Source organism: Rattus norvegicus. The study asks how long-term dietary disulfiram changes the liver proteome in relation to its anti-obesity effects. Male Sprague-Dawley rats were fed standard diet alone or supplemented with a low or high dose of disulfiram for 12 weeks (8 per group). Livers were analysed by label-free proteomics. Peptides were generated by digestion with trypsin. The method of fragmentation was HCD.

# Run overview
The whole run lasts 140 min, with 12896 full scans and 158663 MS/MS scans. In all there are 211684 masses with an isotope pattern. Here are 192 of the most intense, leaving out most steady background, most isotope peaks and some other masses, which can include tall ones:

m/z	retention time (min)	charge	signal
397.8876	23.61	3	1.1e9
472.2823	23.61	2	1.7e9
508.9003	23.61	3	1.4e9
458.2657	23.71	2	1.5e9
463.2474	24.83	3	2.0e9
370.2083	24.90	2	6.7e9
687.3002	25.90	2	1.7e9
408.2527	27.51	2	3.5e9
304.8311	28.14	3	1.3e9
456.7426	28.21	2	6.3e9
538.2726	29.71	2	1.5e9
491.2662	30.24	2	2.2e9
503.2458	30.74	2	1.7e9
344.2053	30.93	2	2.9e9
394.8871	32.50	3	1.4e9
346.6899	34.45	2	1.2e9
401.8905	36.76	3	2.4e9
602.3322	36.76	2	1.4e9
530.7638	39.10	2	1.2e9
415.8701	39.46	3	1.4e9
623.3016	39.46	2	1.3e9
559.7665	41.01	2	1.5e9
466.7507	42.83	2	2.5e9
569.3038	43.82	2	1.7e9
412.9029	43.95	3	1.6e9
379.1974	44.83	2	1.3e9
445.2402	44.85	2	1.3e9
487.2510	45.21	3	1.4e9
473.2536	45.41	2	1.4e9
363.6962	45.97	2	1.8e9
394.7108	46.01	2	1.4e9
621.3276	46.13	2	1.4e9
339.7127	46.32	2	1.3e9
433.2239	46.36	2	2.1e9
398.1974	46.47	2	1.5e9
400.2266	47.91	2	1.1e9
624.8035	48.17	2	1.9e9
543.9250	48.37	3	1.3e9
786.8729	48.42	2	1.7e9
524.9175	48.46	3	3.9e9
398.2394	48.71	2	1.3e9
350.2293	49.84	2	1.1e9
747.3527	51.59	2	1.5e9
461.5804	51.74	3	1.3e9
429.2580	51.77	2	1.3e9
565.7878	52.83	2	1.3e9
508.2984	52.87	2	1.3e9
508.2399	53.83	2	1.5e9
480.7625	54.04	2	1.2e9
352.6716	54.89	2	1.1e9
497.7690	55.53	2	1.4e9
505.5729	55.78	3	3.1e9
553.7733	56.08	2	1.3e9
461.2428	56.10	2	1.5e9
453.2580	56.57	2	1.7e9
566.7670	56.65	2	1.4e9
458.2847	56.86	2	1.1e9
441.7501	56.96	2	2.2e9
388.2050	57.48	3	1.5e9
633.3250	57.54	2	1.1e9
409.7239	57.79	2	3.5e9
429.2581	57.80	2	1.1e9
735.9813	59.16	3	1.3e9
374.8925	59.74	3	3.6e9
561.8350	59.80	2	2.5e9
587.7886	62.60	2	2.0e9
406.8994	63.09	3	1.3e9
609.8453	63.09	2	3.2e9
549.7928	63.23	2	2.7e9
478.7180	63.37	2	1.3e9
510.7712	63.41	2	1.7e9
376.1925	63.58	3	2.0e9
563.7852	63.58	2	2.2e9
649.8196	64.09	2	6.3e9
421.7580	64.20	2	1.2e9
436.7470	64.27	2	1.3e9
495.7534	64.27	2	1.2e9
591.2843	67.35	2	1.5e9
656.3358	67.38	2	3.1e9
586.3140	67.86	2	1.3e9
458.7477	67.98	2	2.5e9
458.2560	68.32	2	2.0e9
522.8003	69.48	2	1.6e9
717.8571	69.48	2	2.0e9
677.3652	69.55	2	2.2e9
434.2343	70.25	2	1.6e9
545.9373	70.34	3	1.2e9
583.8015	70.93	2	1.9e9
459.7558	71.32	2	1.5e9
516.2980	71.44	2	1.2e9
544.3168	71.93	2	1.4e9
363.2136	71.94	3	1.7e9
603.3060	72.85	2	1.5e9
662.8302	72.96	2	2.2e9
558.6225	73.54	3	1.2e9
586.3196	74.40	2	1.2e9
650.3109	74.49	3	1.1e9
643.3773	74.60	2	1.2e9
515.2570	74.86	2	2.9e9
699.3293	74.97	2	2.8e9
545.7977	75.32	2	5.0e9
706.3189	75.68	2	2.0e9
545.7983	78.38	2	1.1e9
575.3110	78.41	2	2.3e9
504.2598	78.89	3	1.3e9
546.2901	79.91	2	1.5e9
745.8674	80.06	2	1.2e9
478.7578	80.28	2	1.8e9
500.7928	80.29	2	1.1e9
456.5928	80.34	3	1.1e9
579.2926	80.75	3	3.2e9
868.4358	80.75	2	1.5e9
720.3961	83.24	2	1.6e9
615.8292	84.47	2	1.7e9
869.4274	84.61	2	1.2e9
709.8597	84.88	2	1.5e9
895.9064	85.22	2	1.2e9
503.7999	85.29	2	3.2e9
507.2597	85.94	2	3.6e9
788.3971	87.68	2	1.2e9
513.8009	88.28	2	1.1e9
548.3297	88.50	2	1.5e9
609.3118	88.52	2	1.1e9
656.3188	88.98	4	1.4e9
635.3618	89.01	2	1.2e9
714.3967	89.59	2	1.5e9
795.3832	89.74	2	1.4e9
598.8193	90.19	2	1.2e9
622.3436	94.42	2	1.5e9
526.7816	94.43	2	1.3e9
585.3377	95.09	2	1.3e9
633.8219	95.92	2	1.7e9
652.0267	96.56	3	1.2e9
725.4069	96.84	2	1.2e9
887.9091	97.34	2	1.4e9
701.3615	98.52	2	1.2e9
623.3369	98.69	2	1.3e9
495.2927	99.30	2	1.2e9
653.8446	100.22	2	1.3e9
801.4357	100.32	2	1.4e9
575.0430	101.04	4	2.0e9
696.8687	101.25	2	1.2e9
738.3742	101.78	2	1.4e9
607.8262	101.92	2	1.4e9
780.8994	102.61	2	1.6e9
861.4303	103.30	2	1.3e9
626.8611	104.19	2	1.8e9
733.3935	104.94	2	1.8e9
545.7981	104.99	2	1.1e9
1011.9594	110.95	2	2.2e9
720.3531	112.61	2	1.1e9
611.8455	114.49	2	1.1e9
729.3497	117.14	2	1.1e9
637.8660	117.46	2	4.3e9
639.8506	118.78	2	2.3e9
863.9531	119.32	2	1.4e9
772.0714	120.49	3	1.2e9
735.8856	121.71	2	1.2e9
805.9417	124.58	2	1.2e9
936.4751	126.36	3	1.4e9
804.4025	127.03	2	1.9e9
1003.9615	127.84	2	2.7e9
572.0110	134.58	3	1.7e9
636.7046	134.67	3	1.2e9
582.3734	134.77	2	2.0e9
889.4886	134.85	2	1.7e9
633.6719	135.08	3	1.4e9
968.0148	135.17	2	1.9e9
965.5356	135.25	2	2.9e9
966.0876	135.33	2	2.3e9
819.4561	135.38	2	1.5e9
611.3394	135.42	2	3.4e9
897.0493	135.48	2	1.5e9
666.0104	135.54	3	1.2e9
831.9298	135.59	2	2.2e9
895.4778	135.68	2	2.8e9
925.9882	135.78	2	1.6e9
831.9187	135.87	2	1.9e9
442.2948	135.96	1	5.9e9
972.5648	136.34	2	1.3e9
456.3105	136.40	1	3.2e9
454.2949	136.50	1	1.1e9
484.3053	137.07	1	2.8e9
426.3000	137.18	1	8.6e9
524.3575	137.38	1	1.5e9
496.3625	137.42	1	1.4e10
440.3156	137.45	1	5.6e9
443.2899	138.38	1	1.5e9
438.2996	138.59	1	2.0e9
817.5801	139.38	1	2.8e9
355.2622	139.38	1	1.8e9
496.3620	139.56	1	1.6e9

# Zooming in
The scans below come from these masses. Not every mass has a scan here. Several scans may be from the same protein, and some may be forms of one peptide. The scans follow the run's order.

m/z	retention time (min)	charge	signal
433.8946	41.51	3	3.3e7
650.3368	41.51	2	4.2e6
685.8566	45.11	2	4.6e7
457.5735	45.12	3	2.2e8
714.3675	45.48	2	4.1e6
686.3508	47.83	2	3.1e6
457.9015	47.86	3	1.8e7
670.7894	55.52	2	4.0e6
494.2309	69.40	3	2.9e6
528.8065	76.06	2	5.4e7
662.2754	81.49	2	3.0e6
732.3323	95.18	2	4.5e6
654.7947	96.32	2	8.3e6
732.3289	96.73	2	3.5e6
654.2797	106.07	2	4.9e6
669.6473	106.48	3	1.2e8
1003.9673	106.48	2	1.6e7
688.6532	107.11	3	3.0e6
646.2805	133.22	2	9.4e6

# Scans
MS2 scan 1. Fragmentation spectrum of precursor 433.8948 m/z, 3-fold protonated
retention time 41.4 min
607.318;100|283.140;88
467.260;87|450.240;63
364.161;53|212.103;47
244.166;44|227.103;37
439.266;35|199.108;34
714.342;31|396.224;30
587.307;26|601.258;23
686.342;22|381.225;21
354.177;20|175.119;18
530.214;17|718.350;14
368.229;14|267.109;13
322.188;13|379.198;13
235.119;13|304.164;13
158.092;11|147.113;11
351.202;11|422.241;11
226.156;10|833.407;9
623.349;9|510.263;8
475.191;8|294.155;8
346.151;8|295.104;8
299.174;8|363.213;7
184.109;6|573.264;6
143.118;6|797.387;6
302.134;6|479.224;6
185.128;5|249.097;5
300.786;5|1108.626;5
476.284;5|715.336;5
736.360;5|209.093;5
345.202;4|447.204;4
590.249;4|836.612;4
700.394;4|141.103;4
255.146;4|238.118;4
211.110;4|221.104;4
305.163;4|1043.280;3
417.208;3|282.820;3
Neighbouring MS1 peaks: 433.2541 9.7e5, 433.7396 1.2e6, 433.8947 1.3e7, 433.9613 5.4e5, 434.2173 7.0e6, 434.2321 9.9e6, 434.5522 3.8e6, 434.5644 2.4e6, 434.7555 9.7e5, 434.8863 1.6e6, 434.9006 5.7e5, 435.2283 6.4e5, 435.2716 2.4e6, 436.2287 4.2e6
Possible identities:
1. PNALAPEPEHPK (0.99)
Protein: a variant or close relative of Adenylate kinase 2, mitochondrial (Ak2, P29410)
Explained peaks:
y1 147.113
y2 244.166
y3 381.225
y4 510.263
y5 607.318
y5^2 304.164
y6 736.360
y7 833.407
y7^2 417.208
b2 212.103
b3 283.140
b4 396.224
b5 467.260
y2-H2O 226.156
y3-H2O 363.213
y6-H2O 718.350
b4-NH3 379.198
a2 184.109
a3 255.146
a4 368.229
a5 439.266
int. AL 185.128
int. PE-CO 199.108
int. PE-H2O 209.093
int. PE 227.103
int. HP 235.119
int. EH-H2O 249.097
int. EH 267.109
int. NAL 299.174
int. PEH-H2O 346.151
int. PEH 364.161

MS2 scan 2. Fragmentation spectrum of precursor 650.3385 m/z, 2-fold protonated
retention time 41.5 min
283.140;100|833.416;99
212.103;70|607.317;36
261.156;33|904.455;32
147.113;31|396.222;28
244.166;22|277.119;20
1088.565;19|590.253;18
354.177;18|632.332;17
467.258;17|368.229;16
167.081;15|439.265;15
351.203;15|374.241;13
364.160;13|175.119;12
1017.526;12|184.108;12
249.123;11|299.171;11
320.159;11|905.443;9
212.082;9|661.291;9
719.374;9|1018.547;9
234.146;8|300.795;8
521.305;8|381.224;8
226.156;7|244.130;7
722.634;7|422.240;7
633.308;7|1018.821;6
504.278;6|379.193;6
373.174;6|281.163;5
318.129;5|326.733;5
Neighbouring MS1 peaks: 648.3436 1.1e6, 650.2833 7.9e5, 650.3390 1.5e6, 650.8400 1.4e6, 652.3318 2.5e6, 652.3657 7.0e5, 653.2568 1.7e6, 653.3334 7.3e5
The same neutral mass as scan 1, at another charge and at about the same time. Recurring here: that scan's b3, b4, b5, y1, y2, y3, y5 and y7.
Possible identities:
1. PNALAPEPEHPK (0.99)
Protein: a variant or close relative of Adenylate kinase 2, mitochondrial (Ak2, P29410)
Explained peaks:
y1 147.113
y2 244.166
y3 381.224
y5 607.317
y7 833.416
y8 904.455
y9 1017.526
y10 1088.565
b2 212.103
b3 283.140
b4 396.222
b5 467.258
y2-H2O 226.156
b4-NH3 379.193
a2 184.108
a4 368.229
a5 439.265
int. NAL 299.171
int. PEH 364.160
int. PEPEH 590.253

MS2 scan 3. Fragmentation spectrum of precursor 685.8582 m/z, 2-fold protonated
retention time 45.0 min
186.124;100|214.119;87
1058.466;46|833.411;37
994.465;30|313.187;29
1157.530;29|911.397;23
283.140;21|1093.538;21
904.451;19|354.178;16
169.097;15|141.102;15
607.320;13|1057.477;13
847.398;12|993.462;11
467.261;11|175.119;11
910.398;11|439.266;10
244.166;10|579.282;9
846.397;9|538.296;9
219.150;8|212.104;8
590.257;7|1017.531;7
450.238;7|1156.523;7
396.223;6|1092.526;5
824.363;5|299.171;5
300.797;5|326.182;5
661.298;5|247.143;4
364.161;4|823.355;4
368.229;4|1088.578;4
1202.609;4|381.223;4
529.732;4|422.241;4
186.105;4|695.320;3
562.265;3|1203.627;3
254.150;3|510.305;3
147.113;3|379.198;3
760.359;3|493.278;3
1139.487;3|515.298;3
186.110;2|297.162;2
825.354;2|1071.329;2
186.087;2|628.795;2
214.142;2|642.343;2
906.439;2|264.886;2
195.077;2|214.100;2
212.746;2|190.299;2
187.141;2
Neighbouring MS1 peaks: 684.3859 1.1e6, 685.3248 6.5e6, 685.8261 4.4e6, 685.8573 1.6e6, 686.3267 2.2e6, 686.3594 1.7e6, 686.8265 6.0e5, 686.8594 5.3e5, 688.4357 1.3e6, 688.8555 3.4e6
Relative to scan 1, the neutral mass is about 71.04 Da heavier. Shared peaks include that scan's y1, y2, y3, y5 and y7. Shifted by that mass: scan 1's b2 to 283.140 (b3 here), b3 to 354.178 (b4 here), b4 to 467.261 (b5 here), b5 to 538.296 (b6 here).
Possible identities:
1. APNALAPEPEHPK (0.99)
Protein: a variant or close relative of Adenylate kinase 2, mitochondrial (Ak2, P29410)
Explained peaks:
y1 147.113
y2 244.166
y3 381.223
y5 607.320
y7 833.411
y8 904.451
y9 1017.531
y10 1088.578
y11 1202.609
b2 169.097
b3 283.140
b4 354.178
b5 467.261
b6 538.296
b5-NH3 450.238
a2 141.102
a4 326.182
a5 439.266
a6 510.305
int. NAL 299.171
int. PEH 364.161
int. PNAL 396.223
int. PEPEH 590.257

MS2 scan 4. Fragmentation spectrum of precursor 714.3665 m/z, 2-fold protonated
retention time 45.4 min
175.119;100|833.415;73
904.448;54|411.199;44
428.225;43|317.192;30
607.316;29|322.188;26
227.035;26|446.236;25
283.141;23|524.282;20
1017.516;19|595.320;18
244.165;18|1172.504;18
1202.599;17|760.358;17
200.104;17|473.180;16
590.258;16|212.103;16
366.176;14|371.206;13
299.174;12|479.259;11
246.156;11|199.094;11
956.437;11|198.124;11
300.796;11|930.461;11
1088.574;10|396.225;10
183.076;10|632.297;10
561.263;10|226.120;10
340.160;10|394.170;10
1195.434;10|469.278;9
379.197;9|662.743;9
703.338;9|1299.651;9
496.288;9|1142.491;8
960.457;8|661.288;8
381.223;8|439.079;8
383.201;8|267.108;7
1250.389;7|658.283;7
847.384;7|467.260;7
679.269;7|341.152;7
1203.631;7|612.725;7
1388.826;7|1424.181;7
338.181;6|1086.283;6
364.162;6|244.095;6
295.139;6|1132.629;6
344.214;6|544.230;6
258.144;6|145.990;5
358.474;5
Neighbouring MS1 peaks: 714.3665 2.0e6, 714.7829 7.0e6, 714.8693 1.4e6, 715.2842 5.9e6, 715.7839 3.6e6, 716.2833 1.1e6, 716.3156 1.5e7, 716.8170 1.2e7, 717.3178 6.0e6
Against scan 3, the neutral mass is about 57.02 Da heavier. Recurring here: scan 3's y2, y3, y5, y7, y8, y9, y10 and y11. Shifted by that mass: scan 3's b2 to 226.120, b3 to 340.160, b4 to 411.199, b5 to 524.282, b6 to 595.320.
Possible identities:
1. [Carbamidomethyl]-APNALAPEPEHPK (0.75)
Protein: a variant or close relative of Adenylate kinase 2, mitochondrial (Ak2, P29410), if the peptide is right
Explained peaks:
y2 244.165
y3 381.223
y5 607.316
y7 833.415
y8 904.448
y9 1017.516
y10 1088.574
y11 1202.599
y12 1299.651
b2 226.120
b3 340.160
b4 411.199
b5 524.282
b6 595.320
b4-NH3 394.170
b12-H2O^2 632.297
a2 198.124
a4 383.201
a5 496.288
int. PNA 283.141
int. PEH 364.162
int. PNAL 396.225
int. PNALA 467.260
int. PEPEH 590.258

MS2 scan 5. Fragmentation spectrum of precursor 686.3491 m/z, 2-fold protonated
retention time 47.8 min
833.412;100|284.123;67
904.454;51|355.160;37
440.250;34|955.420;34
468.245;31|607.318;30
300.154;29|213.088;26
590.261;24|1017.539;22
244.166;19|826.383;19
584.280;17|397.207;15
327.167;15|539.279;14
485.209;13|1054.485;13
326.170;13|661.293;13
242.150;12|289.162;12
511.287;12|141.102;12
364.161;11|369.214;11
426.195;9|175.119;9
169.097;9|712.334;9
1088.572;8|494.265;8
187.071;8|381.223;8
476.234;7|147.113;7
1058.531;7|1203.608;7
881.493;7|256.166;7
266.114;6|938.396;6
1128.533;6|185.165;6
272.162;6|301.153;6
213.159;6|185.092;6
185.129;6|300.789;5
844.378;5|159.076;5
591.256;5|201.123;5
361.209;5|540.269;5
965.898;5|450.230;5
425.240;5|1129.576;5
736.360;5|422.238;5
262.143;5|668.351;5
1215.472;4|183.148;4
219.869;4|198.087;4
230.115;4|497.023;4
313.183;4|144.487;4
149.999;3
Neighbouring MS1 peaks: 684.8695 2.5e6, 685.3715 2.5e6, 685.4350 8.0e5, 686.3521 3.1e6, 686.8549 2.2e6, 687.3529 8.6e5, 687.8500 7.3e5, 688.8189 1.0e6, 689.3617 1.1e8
Against scan 3, this peptide measures about 0.98 Da heavier. The peaks in common include that scan's y1, y2, y3, y5, y7, y8, y9 and y10. Shifted by that mass: that scan's b3 to 284.123, b4 to 355.160, b5 to 468.245, b6 to 539.279, y11 to 1203.608.
Possible identities:
1. APN[Deamidated]ALAPEPEHPK (0.99)
Protein: a variant or close relative of Adenylate kinase 2, mitochondrial (Ak2, P29410)
Explained peaks:
y1 147.113
y2 244.166
y3 381.223
y5 607.318
y6 736.360
y7 833.412
y8 904.454
y9 1017.539
y10 1088.572
y11 1203.608
b2 169.097
b3 284.123
b4 355.160
b5 468.245
b6 539.279
b11 1128.533
b3-H2O 266.114
b5-H2O 450.230
a2 141.102
a4 327.167
a5 440.250
a6 511.287
int. N[Deamidated]A-CO 159.076
int. PN[Deamidated]-CO 185.092
int. AL 185.129
int. N[Deamidated]A 187.071
int. PN[Deamidated] 213.088
int. ALA 256.166
int. N[Deamidated]AL 300.154
int. PEH 364.161
int. PN[Deamidated]AL 397.207
int. PEPEH 590.261

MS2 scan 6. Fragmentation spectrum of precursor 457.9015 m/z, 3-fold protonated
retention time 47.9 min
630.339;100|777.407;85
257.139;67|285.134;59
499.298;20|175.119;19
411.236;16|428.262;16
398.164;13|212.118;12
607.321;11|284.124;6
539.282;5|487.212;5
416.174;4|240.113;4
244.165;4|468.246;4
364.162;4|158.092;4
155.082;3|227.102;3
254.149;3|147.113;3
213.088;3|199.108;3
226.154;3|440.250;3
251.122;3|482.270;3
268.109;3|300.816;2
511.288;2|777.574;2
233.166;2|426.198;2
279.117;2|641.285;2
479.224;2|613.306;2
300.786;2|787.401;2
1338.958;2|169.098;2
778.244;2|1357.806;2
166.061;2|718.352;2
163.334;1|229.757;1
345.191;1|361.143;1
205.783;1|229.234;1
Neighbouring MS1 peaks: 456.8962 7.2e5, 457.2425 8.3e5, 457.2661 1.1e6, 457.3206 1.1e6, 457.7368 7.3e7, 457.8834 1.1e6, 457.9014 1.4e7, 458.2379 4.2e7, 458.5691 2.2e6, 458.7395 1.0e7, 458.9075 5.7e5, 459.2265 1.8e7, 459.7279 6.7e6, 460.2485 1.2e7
The same neutral mass as scan 5, in a different charge state and at about the same time. Shared peaks include that scan's b2, b3, b5, b6, y1, y2 and y5.
Possible identities:
1. APN[Deamidated]ALAPEPEHPK (0.85)
Protein: a variant or close relative of Adenylate kinase 2, mitochondrial (Ak2, P29410)
Explained peaks:
y1 147.113
y2 244.165
y5 607.321
b2 169.098
b3 284.124
b5 468.246
b6 539.282
y2-H2O 226.154
y6-H2O 718.352
a5 440.250
a6 511.288

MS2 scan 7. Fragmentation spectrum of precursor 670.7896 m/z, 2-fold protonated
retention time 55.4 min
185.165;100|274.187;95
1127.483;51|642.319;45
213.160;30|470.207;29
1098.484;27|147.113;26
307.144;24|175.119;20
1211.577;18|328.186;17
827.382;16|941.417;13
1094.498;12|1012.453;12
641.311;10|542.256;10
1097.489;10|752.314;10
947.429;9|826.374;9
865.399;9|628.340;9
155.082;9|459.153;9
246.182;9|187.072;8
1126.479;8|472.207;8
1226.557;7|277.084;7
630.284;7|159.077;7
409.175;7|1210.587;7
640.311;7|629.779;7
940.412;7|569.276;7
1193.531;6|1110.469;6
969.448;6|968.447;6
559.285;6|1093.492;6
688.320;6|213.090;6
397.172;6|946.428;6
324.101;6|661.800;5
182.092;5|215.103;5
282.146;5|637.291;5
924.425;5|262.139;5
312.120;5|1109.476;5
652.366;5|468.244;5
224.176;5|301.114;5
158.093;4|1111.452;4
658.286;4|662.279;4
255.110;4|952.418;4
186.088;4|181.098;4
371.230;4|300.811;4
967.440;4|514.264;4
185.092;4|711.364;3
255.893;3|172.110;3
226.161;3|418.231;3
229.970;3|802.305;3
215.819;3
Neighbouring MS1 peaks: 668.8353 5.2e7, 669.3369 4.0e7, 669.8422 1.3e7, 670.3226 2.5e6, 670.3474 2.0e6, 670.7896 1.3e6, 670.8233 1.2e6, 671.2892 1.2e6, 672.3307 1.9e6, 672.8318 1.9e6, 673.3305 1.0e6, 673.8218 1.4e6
Possible identities:
1. QAEM[Oxidation]LDDLM[Oxidation]DK (0.90)
Protein: Adenylate kinase 2, mitochondrial (Ak2, P29410)
Explained peaks:
y1 147.113
y2 262.139
y3 409.175
y5 637.291
y6 752.314
y7 865.399
b2-H2O 182.092
b3-NH3 312.120
b4-NH3 459.153
b7-NH3 802.305
a2 172.110
parent-NH3^2 662.279

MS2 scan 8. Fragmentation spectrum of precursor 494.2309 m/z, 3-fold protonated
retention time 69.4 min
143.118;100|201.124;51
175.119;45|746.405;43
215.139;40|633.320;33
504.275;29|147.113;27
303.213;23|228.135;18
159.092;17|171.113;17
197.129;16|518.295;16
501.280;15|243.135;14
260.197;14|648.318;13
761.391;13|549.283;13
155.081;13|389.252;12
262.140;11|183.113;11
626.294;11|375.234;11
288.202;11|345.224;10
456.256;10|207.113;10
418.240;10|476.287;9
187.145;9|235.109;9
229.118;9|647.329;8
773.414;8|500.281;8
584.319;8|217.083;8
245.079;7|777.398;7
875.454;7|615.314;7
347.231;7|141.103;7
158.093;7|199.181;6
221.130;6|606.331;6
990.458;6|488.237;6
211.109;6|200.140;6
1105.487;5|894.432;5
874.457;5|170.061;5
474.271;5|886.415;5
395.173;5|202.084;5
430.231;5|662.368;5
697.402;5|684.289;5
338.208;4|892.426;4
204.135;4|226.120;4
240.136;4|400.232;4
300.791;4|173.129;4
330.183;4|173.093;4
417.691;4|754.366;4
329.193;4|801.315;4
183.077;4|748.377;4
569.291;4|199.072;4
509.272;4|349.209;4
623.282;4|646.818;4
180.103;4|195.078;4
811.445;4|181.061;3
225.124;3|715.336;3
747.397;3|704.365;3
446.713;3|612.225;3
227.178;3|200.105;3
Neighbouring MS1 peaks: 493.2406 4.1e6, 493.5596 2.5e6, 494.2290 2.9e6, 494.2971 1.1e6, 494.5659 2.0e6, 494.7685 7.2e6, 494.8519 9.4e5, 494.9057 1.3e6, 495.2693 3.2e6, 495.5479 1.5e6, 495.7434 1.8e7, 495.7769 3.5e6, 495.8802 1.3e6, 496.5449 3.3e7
Against scan 7, the neutral mass is about 140.11 Da heavier. Moved by the same mass: that scan's y3 to 549.283 (y4 here), y5 to 777.398 (y6 here), y6 to 892.426 (y7 here).
Possible identities:
1. QAEM[Oxidation]LDDLMDKR (0.90)
Protein: Adenylate kinase 2, mitochondrial (Ak2, P29410)
Explained peaks:
y1 175.119
y2 303.213
y3 418.240
y4 549.283
y5 662.368
y6 777.398
y7 892.426
y7^2 446.713
b2 200.105
y1-NH3 158.093
y3-H2O 400.232
b2-NH3 183.077
b7-H2O 801.315

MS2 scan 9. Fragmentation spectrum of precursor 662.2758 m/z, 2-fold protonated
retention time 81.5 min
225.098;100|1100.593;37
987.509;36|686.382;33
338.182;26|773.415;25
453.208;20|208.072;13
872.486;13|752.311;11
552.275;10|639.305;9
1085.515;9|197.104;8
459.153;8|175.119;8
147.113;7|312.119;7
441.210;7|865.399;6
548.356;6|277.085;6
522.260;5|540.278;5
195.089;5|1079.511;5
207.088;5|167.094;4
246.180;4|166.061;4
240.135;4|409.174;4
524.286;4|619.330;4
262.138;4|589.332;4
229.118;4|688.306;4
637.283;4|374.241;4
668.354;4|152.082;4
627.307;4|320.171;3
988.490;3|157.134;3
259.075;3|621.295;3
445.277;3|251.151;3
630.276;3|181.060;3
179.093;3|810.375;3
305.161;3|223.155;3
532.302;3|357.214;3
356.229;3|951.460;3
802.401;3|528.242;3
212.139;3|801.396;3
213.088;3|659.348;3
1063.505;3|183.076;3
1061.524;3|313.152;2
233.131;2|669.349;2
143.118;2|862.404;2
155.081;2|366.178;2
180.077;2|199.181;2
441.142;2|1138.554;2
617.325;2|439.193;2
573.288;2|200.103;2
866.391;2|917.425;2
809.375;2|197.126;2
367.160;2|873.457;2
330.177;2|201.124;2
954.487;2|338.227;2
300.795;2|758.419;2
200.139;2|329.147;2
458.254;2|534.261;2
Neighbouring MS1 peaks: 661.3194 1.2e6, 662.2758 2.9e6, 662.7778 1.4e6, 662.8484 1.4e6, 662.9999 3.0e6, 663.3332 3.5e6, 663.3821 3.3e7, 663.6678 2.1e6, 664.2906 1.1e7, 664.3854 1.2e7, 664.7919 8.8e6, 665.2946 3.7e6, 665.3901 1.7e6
Against scan 7, the neutral mass is about 17.03 Da lighter. Shared peaks include that scan's y1, y2, y3, y5, y6 and y7.
Possible identities:
1. [Gln->pyro-Glu]-QAEM[Oxidation]LDDLM[Oxidation]DK (0.90)
Protein: Adenylate kinase 2, mitochondrial (Ak2, P29410)
Explained peaks:
y1 147.113
y2 262.138
y3 409.174
y4 522.260
y5 637.283
y6 752.311
y7 865.399
b2 183.076
b3 312.119
b4 459.153
y5-CH4SO 573.288
y7-CH4SO 801.396
b4-H2O 441.142
a2 155.081
parent-CH4SO^2 630.276
y7-CH4SO isotope 802.401

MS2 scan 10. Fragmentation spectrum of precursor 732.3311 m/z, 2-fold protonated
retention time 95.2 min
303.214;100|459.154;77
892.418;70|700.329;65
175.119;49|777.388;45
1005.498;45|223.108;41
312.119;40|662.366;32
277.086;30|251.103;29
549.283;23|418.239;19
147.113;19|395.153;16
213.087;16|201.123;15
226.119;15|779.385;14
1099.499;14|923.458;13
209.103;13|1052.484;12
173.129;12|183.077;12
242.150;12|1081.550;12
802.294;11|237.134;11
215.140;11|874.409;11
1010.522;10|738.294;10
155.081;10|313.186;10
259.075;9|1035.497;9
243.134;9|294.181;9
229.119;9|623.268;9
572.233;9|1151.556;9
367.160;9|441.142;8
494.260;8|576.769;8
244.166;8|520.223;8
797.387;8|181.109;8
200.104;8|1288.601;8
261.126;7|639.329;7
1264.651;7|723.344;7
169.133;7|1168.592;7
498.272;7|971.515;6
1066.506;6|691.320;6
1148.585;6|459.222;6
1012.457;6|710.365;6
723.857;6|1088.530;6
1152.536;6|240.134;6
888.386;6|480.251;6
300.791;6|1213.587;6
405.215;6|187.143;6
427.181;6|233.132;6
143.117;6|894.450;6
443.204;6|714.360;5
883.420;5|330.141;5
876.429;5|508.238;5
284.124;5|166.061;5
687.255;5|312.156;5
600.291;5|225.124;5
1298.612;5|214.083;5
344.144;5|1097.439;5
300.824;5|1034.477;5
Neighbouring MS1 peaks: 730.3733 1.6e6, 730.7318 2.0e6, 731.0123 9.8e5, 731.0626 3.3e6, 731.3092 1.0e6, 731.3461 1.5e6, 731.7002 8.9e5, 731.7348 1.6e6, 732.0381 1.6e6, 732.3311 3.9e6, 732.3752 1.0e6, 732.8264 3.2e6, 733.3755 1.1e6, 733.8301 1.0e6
Relative to scan 8, this peptide measures about 17.02 Da lighter. Shared peaks include scan 8's y1, y2, y3, y4, y5, y6 and y7. Moved by the same mass: that scan's b2 to 183.077.
Possible identities:
1. [Gln->pyro-Glu]-QAEM[Oxidation]LDDLMDKR (0.99)
Protein: Adenylate kinase 2, mitochondrial (Ak2, P29410)
Explained peaks:
y1 175.119
y2 303.214
y3 418.239
y4 549.283
y5 662.366
y6 777.388
y7 892.418
y8 1005.498
y9 1152.536
y9^2 576.769
b2 183.077
b3 312.119
b4 459.154
b5 572.233
b6 687.255
b7 802.294
y7-H2O 874.409
b4-CH4SO 395.153
b4-H2O 441.142
b5-CH4SO 508.238
b6-CH4SO 623.268
b7-CH4SO 738.294
b10-CH4SO 1097.439
a2 155.081
a3 284.124
parent-CH4SO^2 700.329
int. LD-CO 201.123
int. LD 229.119
int. M[Oxidation]L-CO 233.132
int. EM[Oxidation]-H2O 259.075
int. M[Oxidation]L 261.126
int. EM[Oxidation] 277.086
int. LDD 344.144

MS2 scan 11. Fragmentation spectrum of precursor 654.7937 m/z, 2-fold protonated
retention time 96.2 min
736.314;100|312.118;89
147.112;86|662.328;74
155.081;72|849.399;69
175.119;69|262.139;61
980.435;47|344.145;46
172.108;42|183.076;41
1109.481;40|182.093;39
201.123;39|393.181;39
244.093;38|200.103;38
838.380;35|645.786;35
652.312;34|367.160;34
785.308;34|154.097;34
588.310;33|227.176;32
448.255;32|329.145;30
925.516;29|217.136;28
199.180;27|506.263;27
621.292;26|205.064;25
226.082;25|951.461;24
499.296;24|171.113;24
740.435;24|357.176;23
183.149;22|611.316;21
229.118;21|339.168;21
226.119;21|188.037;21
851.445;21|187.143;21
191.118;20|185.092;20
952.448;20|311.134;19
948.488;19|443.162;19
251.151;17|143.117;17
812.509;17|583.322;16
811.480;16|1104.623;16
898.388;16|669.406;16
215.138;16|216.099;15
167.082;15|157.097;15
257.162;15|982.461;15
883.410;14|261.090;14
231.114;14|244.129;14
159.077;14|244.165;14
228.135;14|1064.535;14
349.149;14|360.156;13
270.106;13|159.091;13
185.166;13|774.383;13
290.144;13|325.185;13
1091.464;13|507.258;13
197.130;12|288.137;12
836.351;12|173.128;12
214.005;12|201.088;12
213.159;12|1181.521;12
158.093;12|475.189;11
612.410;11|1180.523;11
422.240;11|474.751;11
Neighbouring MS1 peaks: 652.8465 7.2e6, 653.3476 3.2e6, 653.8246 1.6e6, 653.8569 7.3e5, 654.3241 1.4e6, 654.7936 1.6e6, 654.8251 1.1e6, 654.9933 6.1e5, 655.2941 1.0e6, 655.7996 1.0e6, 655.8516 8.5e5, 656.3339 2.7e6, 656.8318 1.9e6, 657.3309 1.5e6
Possible identities:
1. QAEMLDDLMDK (0.99)
Protein: Adenylate kinase 2, mitochondrial (Ak2, P29410)
Explained peaks:
y1 147.112
y2 262.139
y3 393.181
y4 506.263
y5 621.292
y6 736.314
y7 849.399
y8 980.435
y9 1109.481
y10 1180.523
b2 200.103
b3 329.145
y2-H2O 244.129
y9-H2O 1091.464
b2-H2O 182.093
b2-NH3 183.076
b3-H2O 311.134
b3-NH3 312.118
b4-NH3 443.162
b7-H2O 785.308
b8-H2O 898.388
a2 172.108
parent-H2O^2 645.786
int. LDD 344.145
int. MLD 360.156
int. MLDD 475.189
y10 isotope 1181.521
Likely co-fragmented peptide: GDPLNAAGLPLNR (2+, m/z 654.36): y1 175.119, b3 270.106, y4 499.296, y6 669.406, y7 740.435, y8 811.480, y9 925.516

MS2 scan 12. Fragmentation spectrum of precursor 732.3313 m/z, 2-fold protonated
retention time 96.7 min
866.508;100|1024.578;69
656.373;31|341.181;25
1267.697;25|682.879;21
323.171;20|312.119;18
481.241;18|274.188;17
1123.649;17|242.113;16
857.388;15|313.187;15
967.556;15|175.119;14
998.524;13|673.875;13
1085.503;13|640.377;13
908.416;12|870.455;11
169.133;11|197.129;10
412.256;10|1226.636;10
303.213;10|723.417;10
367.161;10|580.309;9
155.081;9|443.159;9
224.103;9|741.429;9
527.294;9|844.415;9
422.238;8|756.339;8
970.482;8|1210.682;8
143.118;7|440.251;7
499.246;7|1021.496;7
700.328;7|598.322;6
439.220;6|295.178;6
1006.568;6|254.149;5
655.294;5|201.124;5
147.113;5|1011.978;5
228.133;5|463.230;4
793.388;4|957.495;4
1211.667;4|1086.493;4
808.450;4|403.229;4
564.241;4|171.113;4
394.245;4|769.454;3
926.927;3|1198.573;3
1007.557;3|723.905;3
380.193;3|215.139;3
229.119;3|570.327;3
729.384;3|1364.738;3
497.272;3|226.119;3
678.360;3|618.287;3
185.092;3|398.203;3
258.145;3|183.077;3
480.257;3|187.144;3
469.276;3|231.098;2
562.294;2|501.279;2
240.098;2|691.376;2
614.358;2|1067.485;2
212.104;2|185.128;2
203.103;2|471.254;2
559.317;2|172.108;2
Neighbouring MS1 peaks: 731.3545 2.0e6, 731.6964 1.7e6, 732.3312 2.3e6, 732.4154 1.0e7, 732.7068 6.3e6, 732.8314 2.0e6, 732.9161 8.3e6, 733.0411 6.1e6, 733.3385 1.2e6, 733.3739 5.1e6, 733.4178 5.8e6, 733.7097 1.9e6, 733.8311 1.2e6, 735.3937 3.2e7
Same precursor as scan 10, but 2 min later. A modification may sit on another residue here, which would move the fragments between the two sites. Recurring here: scan 10's b2, b3, y1 and y2.
Possible identities:
1. [Gln->pyro-Glu]-QAEMLDDLM[Oxidation]DKR (0.90)
Protein: Adenylate kinase 2, mitochondrial (Ak2, P29410)
Explained peaks:
y1 175.119
y2 303.213
y5 678.360
y6 793.388
y7 908.416
y8 1021.496
b2 183.077
b3 312.119
b4 443.159
y4-CH4SO 501.279
y5-CH4SO 614.358
y6-CH4SO 729.384
y7-CH4SO 844.415
y8-CH4SO 957.495
a2 155.081
parent-CH4SO^2 700.328
Likely co-fragmented peptide: VPGSVGTPLPGVEVR (2+, m/z 732.41): b2 197.129, b3 254.149, y2 274.188, b4 341.181, y3 403.229, b5 440.251, b6 497.272, y5 559.317, b7 598.322, y6 656.373, y7 769.454, b9 808.450, y8 866.508, y9 967.556, y10 1024.578, y11 1123.649, y12 1210.682, y13 1267.697

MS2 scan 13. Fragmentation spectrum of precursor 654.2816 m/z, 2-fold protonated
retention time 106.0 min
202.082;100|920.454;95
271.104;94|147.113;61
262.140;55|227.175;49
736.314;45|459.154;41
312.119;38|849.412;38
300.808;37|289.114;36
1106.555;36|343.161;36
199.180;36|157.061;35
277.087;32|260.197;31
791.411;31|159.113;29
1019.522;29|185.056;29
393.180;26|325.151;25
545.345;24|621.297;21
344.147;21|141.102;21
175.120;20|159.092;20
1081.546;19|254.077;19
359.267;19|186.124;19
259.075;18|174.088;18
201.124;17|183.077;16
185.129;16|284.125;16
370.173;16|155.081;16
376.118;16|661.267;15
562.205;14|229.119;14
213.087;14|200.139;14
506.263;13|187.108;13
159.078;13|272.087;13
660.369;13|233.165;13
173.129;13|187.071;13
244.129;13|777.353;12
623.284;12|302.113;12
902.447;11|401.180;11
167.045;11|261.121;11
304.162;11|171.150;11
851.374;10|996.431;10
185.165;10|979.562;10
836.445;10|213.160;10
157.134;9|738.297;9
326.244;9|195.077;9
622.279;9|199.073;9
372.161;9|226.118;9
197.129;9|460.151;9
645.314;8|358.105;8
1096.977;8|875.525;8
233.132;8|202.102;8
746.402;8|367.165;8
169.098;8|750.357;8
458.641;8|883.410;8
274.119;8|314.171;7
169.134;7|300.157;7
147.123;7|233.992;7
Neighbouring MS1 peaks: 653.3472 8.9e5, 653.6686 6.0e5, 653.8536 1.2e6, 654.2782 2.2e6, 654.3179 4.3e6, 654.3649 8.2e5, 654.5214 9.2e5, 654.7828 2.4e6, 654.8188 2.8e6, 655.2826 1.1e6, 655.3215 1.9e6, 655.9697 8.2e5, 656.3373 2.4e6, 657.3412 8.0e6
Relative to scan 9, the neutral mass is about 15.99 Da lighter. Shared peaks include that scan's b2, b3, b4, y1 and y2. Moved by the same mass: that scan's y3 to 393.180, y4 to 506.263, y5 to 621.297, y6 to 736.314, y7 to 849.412.
Possible identities:
1. [Gln->pyro-Glu]-QAEM[Oxidation]LDDLMDK (0.99)
Protein: Adenylate kinase 2, mitochondrial (Ak2, P29410)
Explained peaks:
y1 147.113
y2 262.140
y3 393.180
y4 506.263
y5 621.297
y6 736.314
y7 849.412
y8 996.431
b2 183.077
b3 312.119
b4 459.154
y2-H2O 244.129
b7-CH4SO 738.297
b8-CH4SO 851.374
a2 155.081
a3 284.125
parent-CH4SO^2 622.279
int. LDD 344.147

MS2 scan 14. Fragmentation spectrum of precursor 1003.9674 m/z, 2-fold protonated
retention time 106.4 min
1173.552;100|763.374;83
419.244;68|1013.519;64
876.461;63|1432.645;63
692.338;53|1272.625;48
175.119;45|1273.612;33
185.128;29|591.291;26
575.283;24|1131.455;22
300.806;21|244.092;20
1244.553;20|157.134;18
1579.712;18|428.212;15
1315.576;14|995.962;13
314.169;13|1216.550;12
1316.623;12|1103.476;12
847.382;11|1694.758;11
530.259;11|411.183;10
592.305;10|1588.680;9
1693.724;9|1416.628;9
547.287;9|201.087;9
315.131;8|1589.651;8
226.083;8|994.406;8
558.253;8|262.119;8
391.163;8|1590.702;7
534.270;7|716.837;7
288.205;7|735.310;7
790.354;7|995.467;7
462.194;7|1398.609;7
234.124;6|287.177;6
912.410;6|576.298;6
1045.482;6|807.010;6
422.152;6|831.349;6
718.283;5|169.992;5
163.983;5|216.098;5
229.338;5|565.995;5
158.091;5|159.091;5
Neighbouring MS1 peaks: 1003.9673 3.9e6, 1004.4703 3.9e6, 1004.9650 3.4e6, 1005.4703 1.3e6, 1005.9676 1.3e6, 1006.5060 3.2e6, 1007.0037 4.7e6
Possible identities:
1. LAENFC[Carbamidomethyl]VC[Carbamidomethyl]HLATGDMLR (0.99)
Protein: Adenylate kinase 2, mitochondrial (Ak2, P29410)
Explained peaks:
y1 175.119
y2 288.205
y3 419.244
y4 534.270
y5 591.291
y6 692.338
y7 763.374
y8 876.461
y9 1013.519
y10 1173.552
y11 1272.625
y12 1432.645
y12^2 716.837
y13 1579.712
y13^2 790.354
y14^2 847.382
b2 185.128
b3 314.169
b4 428.212
b5 575.283
b6 735.310
b8 994.406
b9 1131.455
b10 1244.553
b11 1315.576
b12 1416.628
b14 1588.680
y1-NH3 158.091
b4-NH3 411.183
b5-NH3 558.253
b6-NH3 718.283
b12-H2O 1398.609
a2 157.134
a5 547.287
a9 1103.476
a10 1216.550
parent-NH3^2 995.467
int. AE 201.087
int. EN-CO 216.098
int. EN-H2O 226.083
int. NF-CO 234.124
int. EN 244.092
int. NF 262.119
int. AEN 315.131
int. ENF 391.163
int. AENF 462.194
parent-NH3^2 isotope 995.962

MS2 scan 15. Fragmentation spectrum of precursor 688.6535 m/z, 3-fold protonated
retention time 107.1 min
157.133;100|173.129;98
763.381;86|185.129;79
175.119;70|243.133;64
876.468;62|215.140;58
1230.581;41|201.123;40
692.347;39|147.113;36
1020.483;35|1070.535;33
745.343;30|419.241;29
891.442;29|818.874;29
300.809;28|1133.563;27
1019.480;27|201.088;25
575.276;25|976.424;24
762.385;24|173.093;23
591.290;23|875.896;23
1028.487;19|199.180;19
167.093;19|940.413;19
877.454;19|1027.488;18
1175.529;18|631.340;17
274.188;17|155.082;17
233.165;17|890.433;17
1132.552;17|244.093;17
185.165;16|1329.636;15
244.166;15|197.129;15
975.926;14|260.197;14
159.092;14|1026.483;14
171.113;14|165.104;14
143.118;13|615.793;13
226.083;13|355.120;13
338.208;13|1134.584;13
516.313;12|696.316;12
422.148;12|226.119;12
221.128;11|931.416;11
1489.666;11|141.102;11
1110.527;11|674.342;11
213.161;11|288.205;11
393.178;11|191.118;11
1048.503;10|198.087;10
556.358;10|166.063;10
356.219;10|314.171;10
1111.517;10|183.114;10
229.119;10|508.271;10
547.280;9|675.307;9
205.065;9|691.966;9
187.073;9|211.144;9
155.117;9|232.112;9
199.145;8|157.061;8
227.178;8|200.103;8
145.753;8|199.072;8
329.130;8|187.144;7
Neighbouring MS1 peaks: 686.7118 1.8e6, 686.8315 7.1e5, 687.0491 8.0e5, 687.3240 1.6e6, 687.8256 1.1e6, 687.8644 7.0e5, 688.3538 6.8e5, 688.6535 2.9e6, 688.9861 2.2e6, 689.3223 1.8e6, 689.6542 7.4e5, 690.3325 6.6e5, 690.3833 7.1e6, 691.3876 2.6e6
Against scan 14, this peptide measures about 57.02 Da heavier. The peaks in common include that scan's b5, y1, y2, y3, y5, y6, y7 and y8. Moved by the same mass, divided by the ion's charge: that scan's y9 to 1070.535, y10 to 1230.581, y11 to 1329.636, y12 to 1489.666, y12^2 to 745.343.
Possible identities:
1. LAENFC[Carbamidomethyl]VC[Carbamidomethyl]H[Carbamidomethyl]LATGDMLR (0.90)
Protein: Adenylate kinase 2, mitochondrial (Ak2, P29410)
Explained peaks:
y1 175.119
y2 288.205
y3 419.241
y5 591.290
y6 692.347
y7 763.381
y8 876.468
y9 1070.535
y10 1230.581
y10^2 615.793
y11 1329.636
y12 1489.666
y12^2 745.343
y13^2 818.874
y14^2 875.896
y15^2 940.413
y16^2 975.926
b2 185.129
b3 314.171
b5 575.276
y6-H2O 674.342
y6-NH3 675.307
y15-H2O^2 931.416
a2 157.133
int. NFC[Carbamidomethyl] 422.148
y16^2 isotope 976.424

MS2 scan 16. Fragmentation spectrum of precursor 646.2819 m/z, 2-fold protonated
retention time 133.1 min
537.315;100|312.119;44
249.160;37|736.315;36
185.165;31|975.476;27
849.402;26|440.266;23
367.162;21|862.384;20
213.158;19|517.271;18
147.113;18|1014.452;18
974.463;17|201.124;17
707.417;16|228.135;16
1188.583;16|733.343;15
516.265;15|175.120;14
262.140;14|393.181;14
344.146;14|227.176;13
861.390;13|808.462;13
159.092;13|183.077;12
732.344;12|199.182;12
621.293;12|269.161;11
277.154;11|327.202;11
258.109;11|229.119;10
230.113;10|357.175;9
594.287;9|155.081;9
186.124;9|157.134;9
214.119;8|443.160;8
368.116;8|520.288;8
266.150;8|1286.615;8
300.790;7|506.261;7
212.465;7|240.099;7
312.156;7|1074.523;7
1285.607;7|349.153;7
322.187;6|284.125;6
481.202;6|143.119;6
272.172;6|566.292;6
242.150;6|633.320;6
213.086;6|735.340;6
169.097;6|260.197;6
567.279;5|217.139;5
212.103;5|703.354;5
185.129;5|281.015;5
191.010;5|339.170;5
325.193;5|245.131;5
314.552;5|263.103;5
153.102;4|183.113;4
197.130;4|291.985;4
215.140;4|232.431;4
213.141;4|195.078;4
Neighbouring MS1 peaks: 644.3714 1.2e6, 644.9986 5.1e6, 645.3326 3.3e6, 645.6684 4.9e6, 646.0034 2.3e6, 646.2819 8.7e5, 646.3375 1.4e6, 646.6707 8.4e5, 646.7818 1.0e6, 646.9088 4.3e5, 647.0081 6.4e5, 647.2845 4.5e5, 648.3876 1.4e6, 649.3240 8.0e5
Relative to scan 13, the neutral mass is about 16.00 Da lighter. Recurring here: scan 13's b3, y1, y2, y3, y4, y5, y6 and y7. Shifted by that mass: scan 13's b4 to 443.160.
Possible identities:
1. [Gln->pyro-Glu]-QAEMLDDLMDK (0.99)
Protein: Adenylate kinase 2, mitochondrial (Ak2, P29410)
Explained peaks:
y1 147.113
y2 262.140
y3 393.181
y4 506.261
y5 621.293
y6 736.315
y7 849.402
b2 183.077
b3 312.119
b4 443.160
a2 155.081
a3 284.125

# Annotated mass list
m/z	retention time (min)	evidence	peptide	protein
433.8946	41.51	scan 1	PNALAPEPEHPK	a variant or close relative of Ak2
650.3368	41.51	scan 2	PNALAPEPEHPK	a variant or close relative of Ak2
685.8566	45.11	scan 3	APNALAPEPEHPK	a variant or close relative of Ak2
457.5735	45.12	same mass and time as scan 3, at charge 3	APNALAPEPEHPK	a variant or close relative of Ak2
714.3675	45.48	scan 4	[Carbamidomethyl]-APNALAPEPEHPK (uncertain)	a variant or close relative of Ak2, if the peptide is right
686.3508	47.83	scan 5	APN[Deamidated]ALAPEPEHPK	a variant or close relative of Ak2
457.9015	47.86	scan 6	APN[Deamidated]ALAPEPEHPK	a variant or close relative of Ak2
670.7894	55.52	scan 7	QAEM[Oxidation]LDDLM[Oxidation]DK	Ak2
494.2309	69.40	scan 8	QAEM[Oxidation]LDDLMDKR	Ak2
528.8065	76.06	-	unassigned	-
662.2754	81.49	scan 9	[Gln->pyro-Glu]-QAEM[Oxidation]LDDLM[Oxidation]DK	Ak2
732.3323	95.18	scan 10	[Gln->pyro-Glu]-QAEM[Oxidation]LDDLMDKR	Ak2
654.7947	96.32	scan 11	QAEMLDDLMDK	Ak2
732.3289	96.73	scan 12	[Gln->pyro-Glu]-QAEMLDDLM[Oxidation]DKR	Ak2
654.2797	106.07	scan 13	[Gln->pyro-Glu]-QAEM[Oxidation]LDDLMDK	Ak2
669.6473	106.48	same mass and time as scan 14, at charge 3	LAENFC[Carbamidomethyl]VC[Carbamidomethyl]HLATGDMLR	Ak2
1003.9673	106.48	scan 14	LAENFC[Carbamidomethyl]VC[Carbamidomethyl]HLATGDMLR	Ak2
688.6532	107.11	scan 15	LAENFC[Carbamidomethyl]VC[Carbamidomethyl]H[Carbamidomethyl]LATGDMLR	Ak2
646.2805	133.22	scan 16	[Gln->pyro-Glu]-QAEMLDDLMDK	Ak2

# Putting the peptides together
- Scans 1, 2, 3, 5, 6, 7, 8, 9, 10, 11, 12, 13, 14, 15 and 16: 5 peptides of Adenylate kinase 2, mitochondrial (Ak2, P29410) or of its close relatives. Scan 4 may belong here too.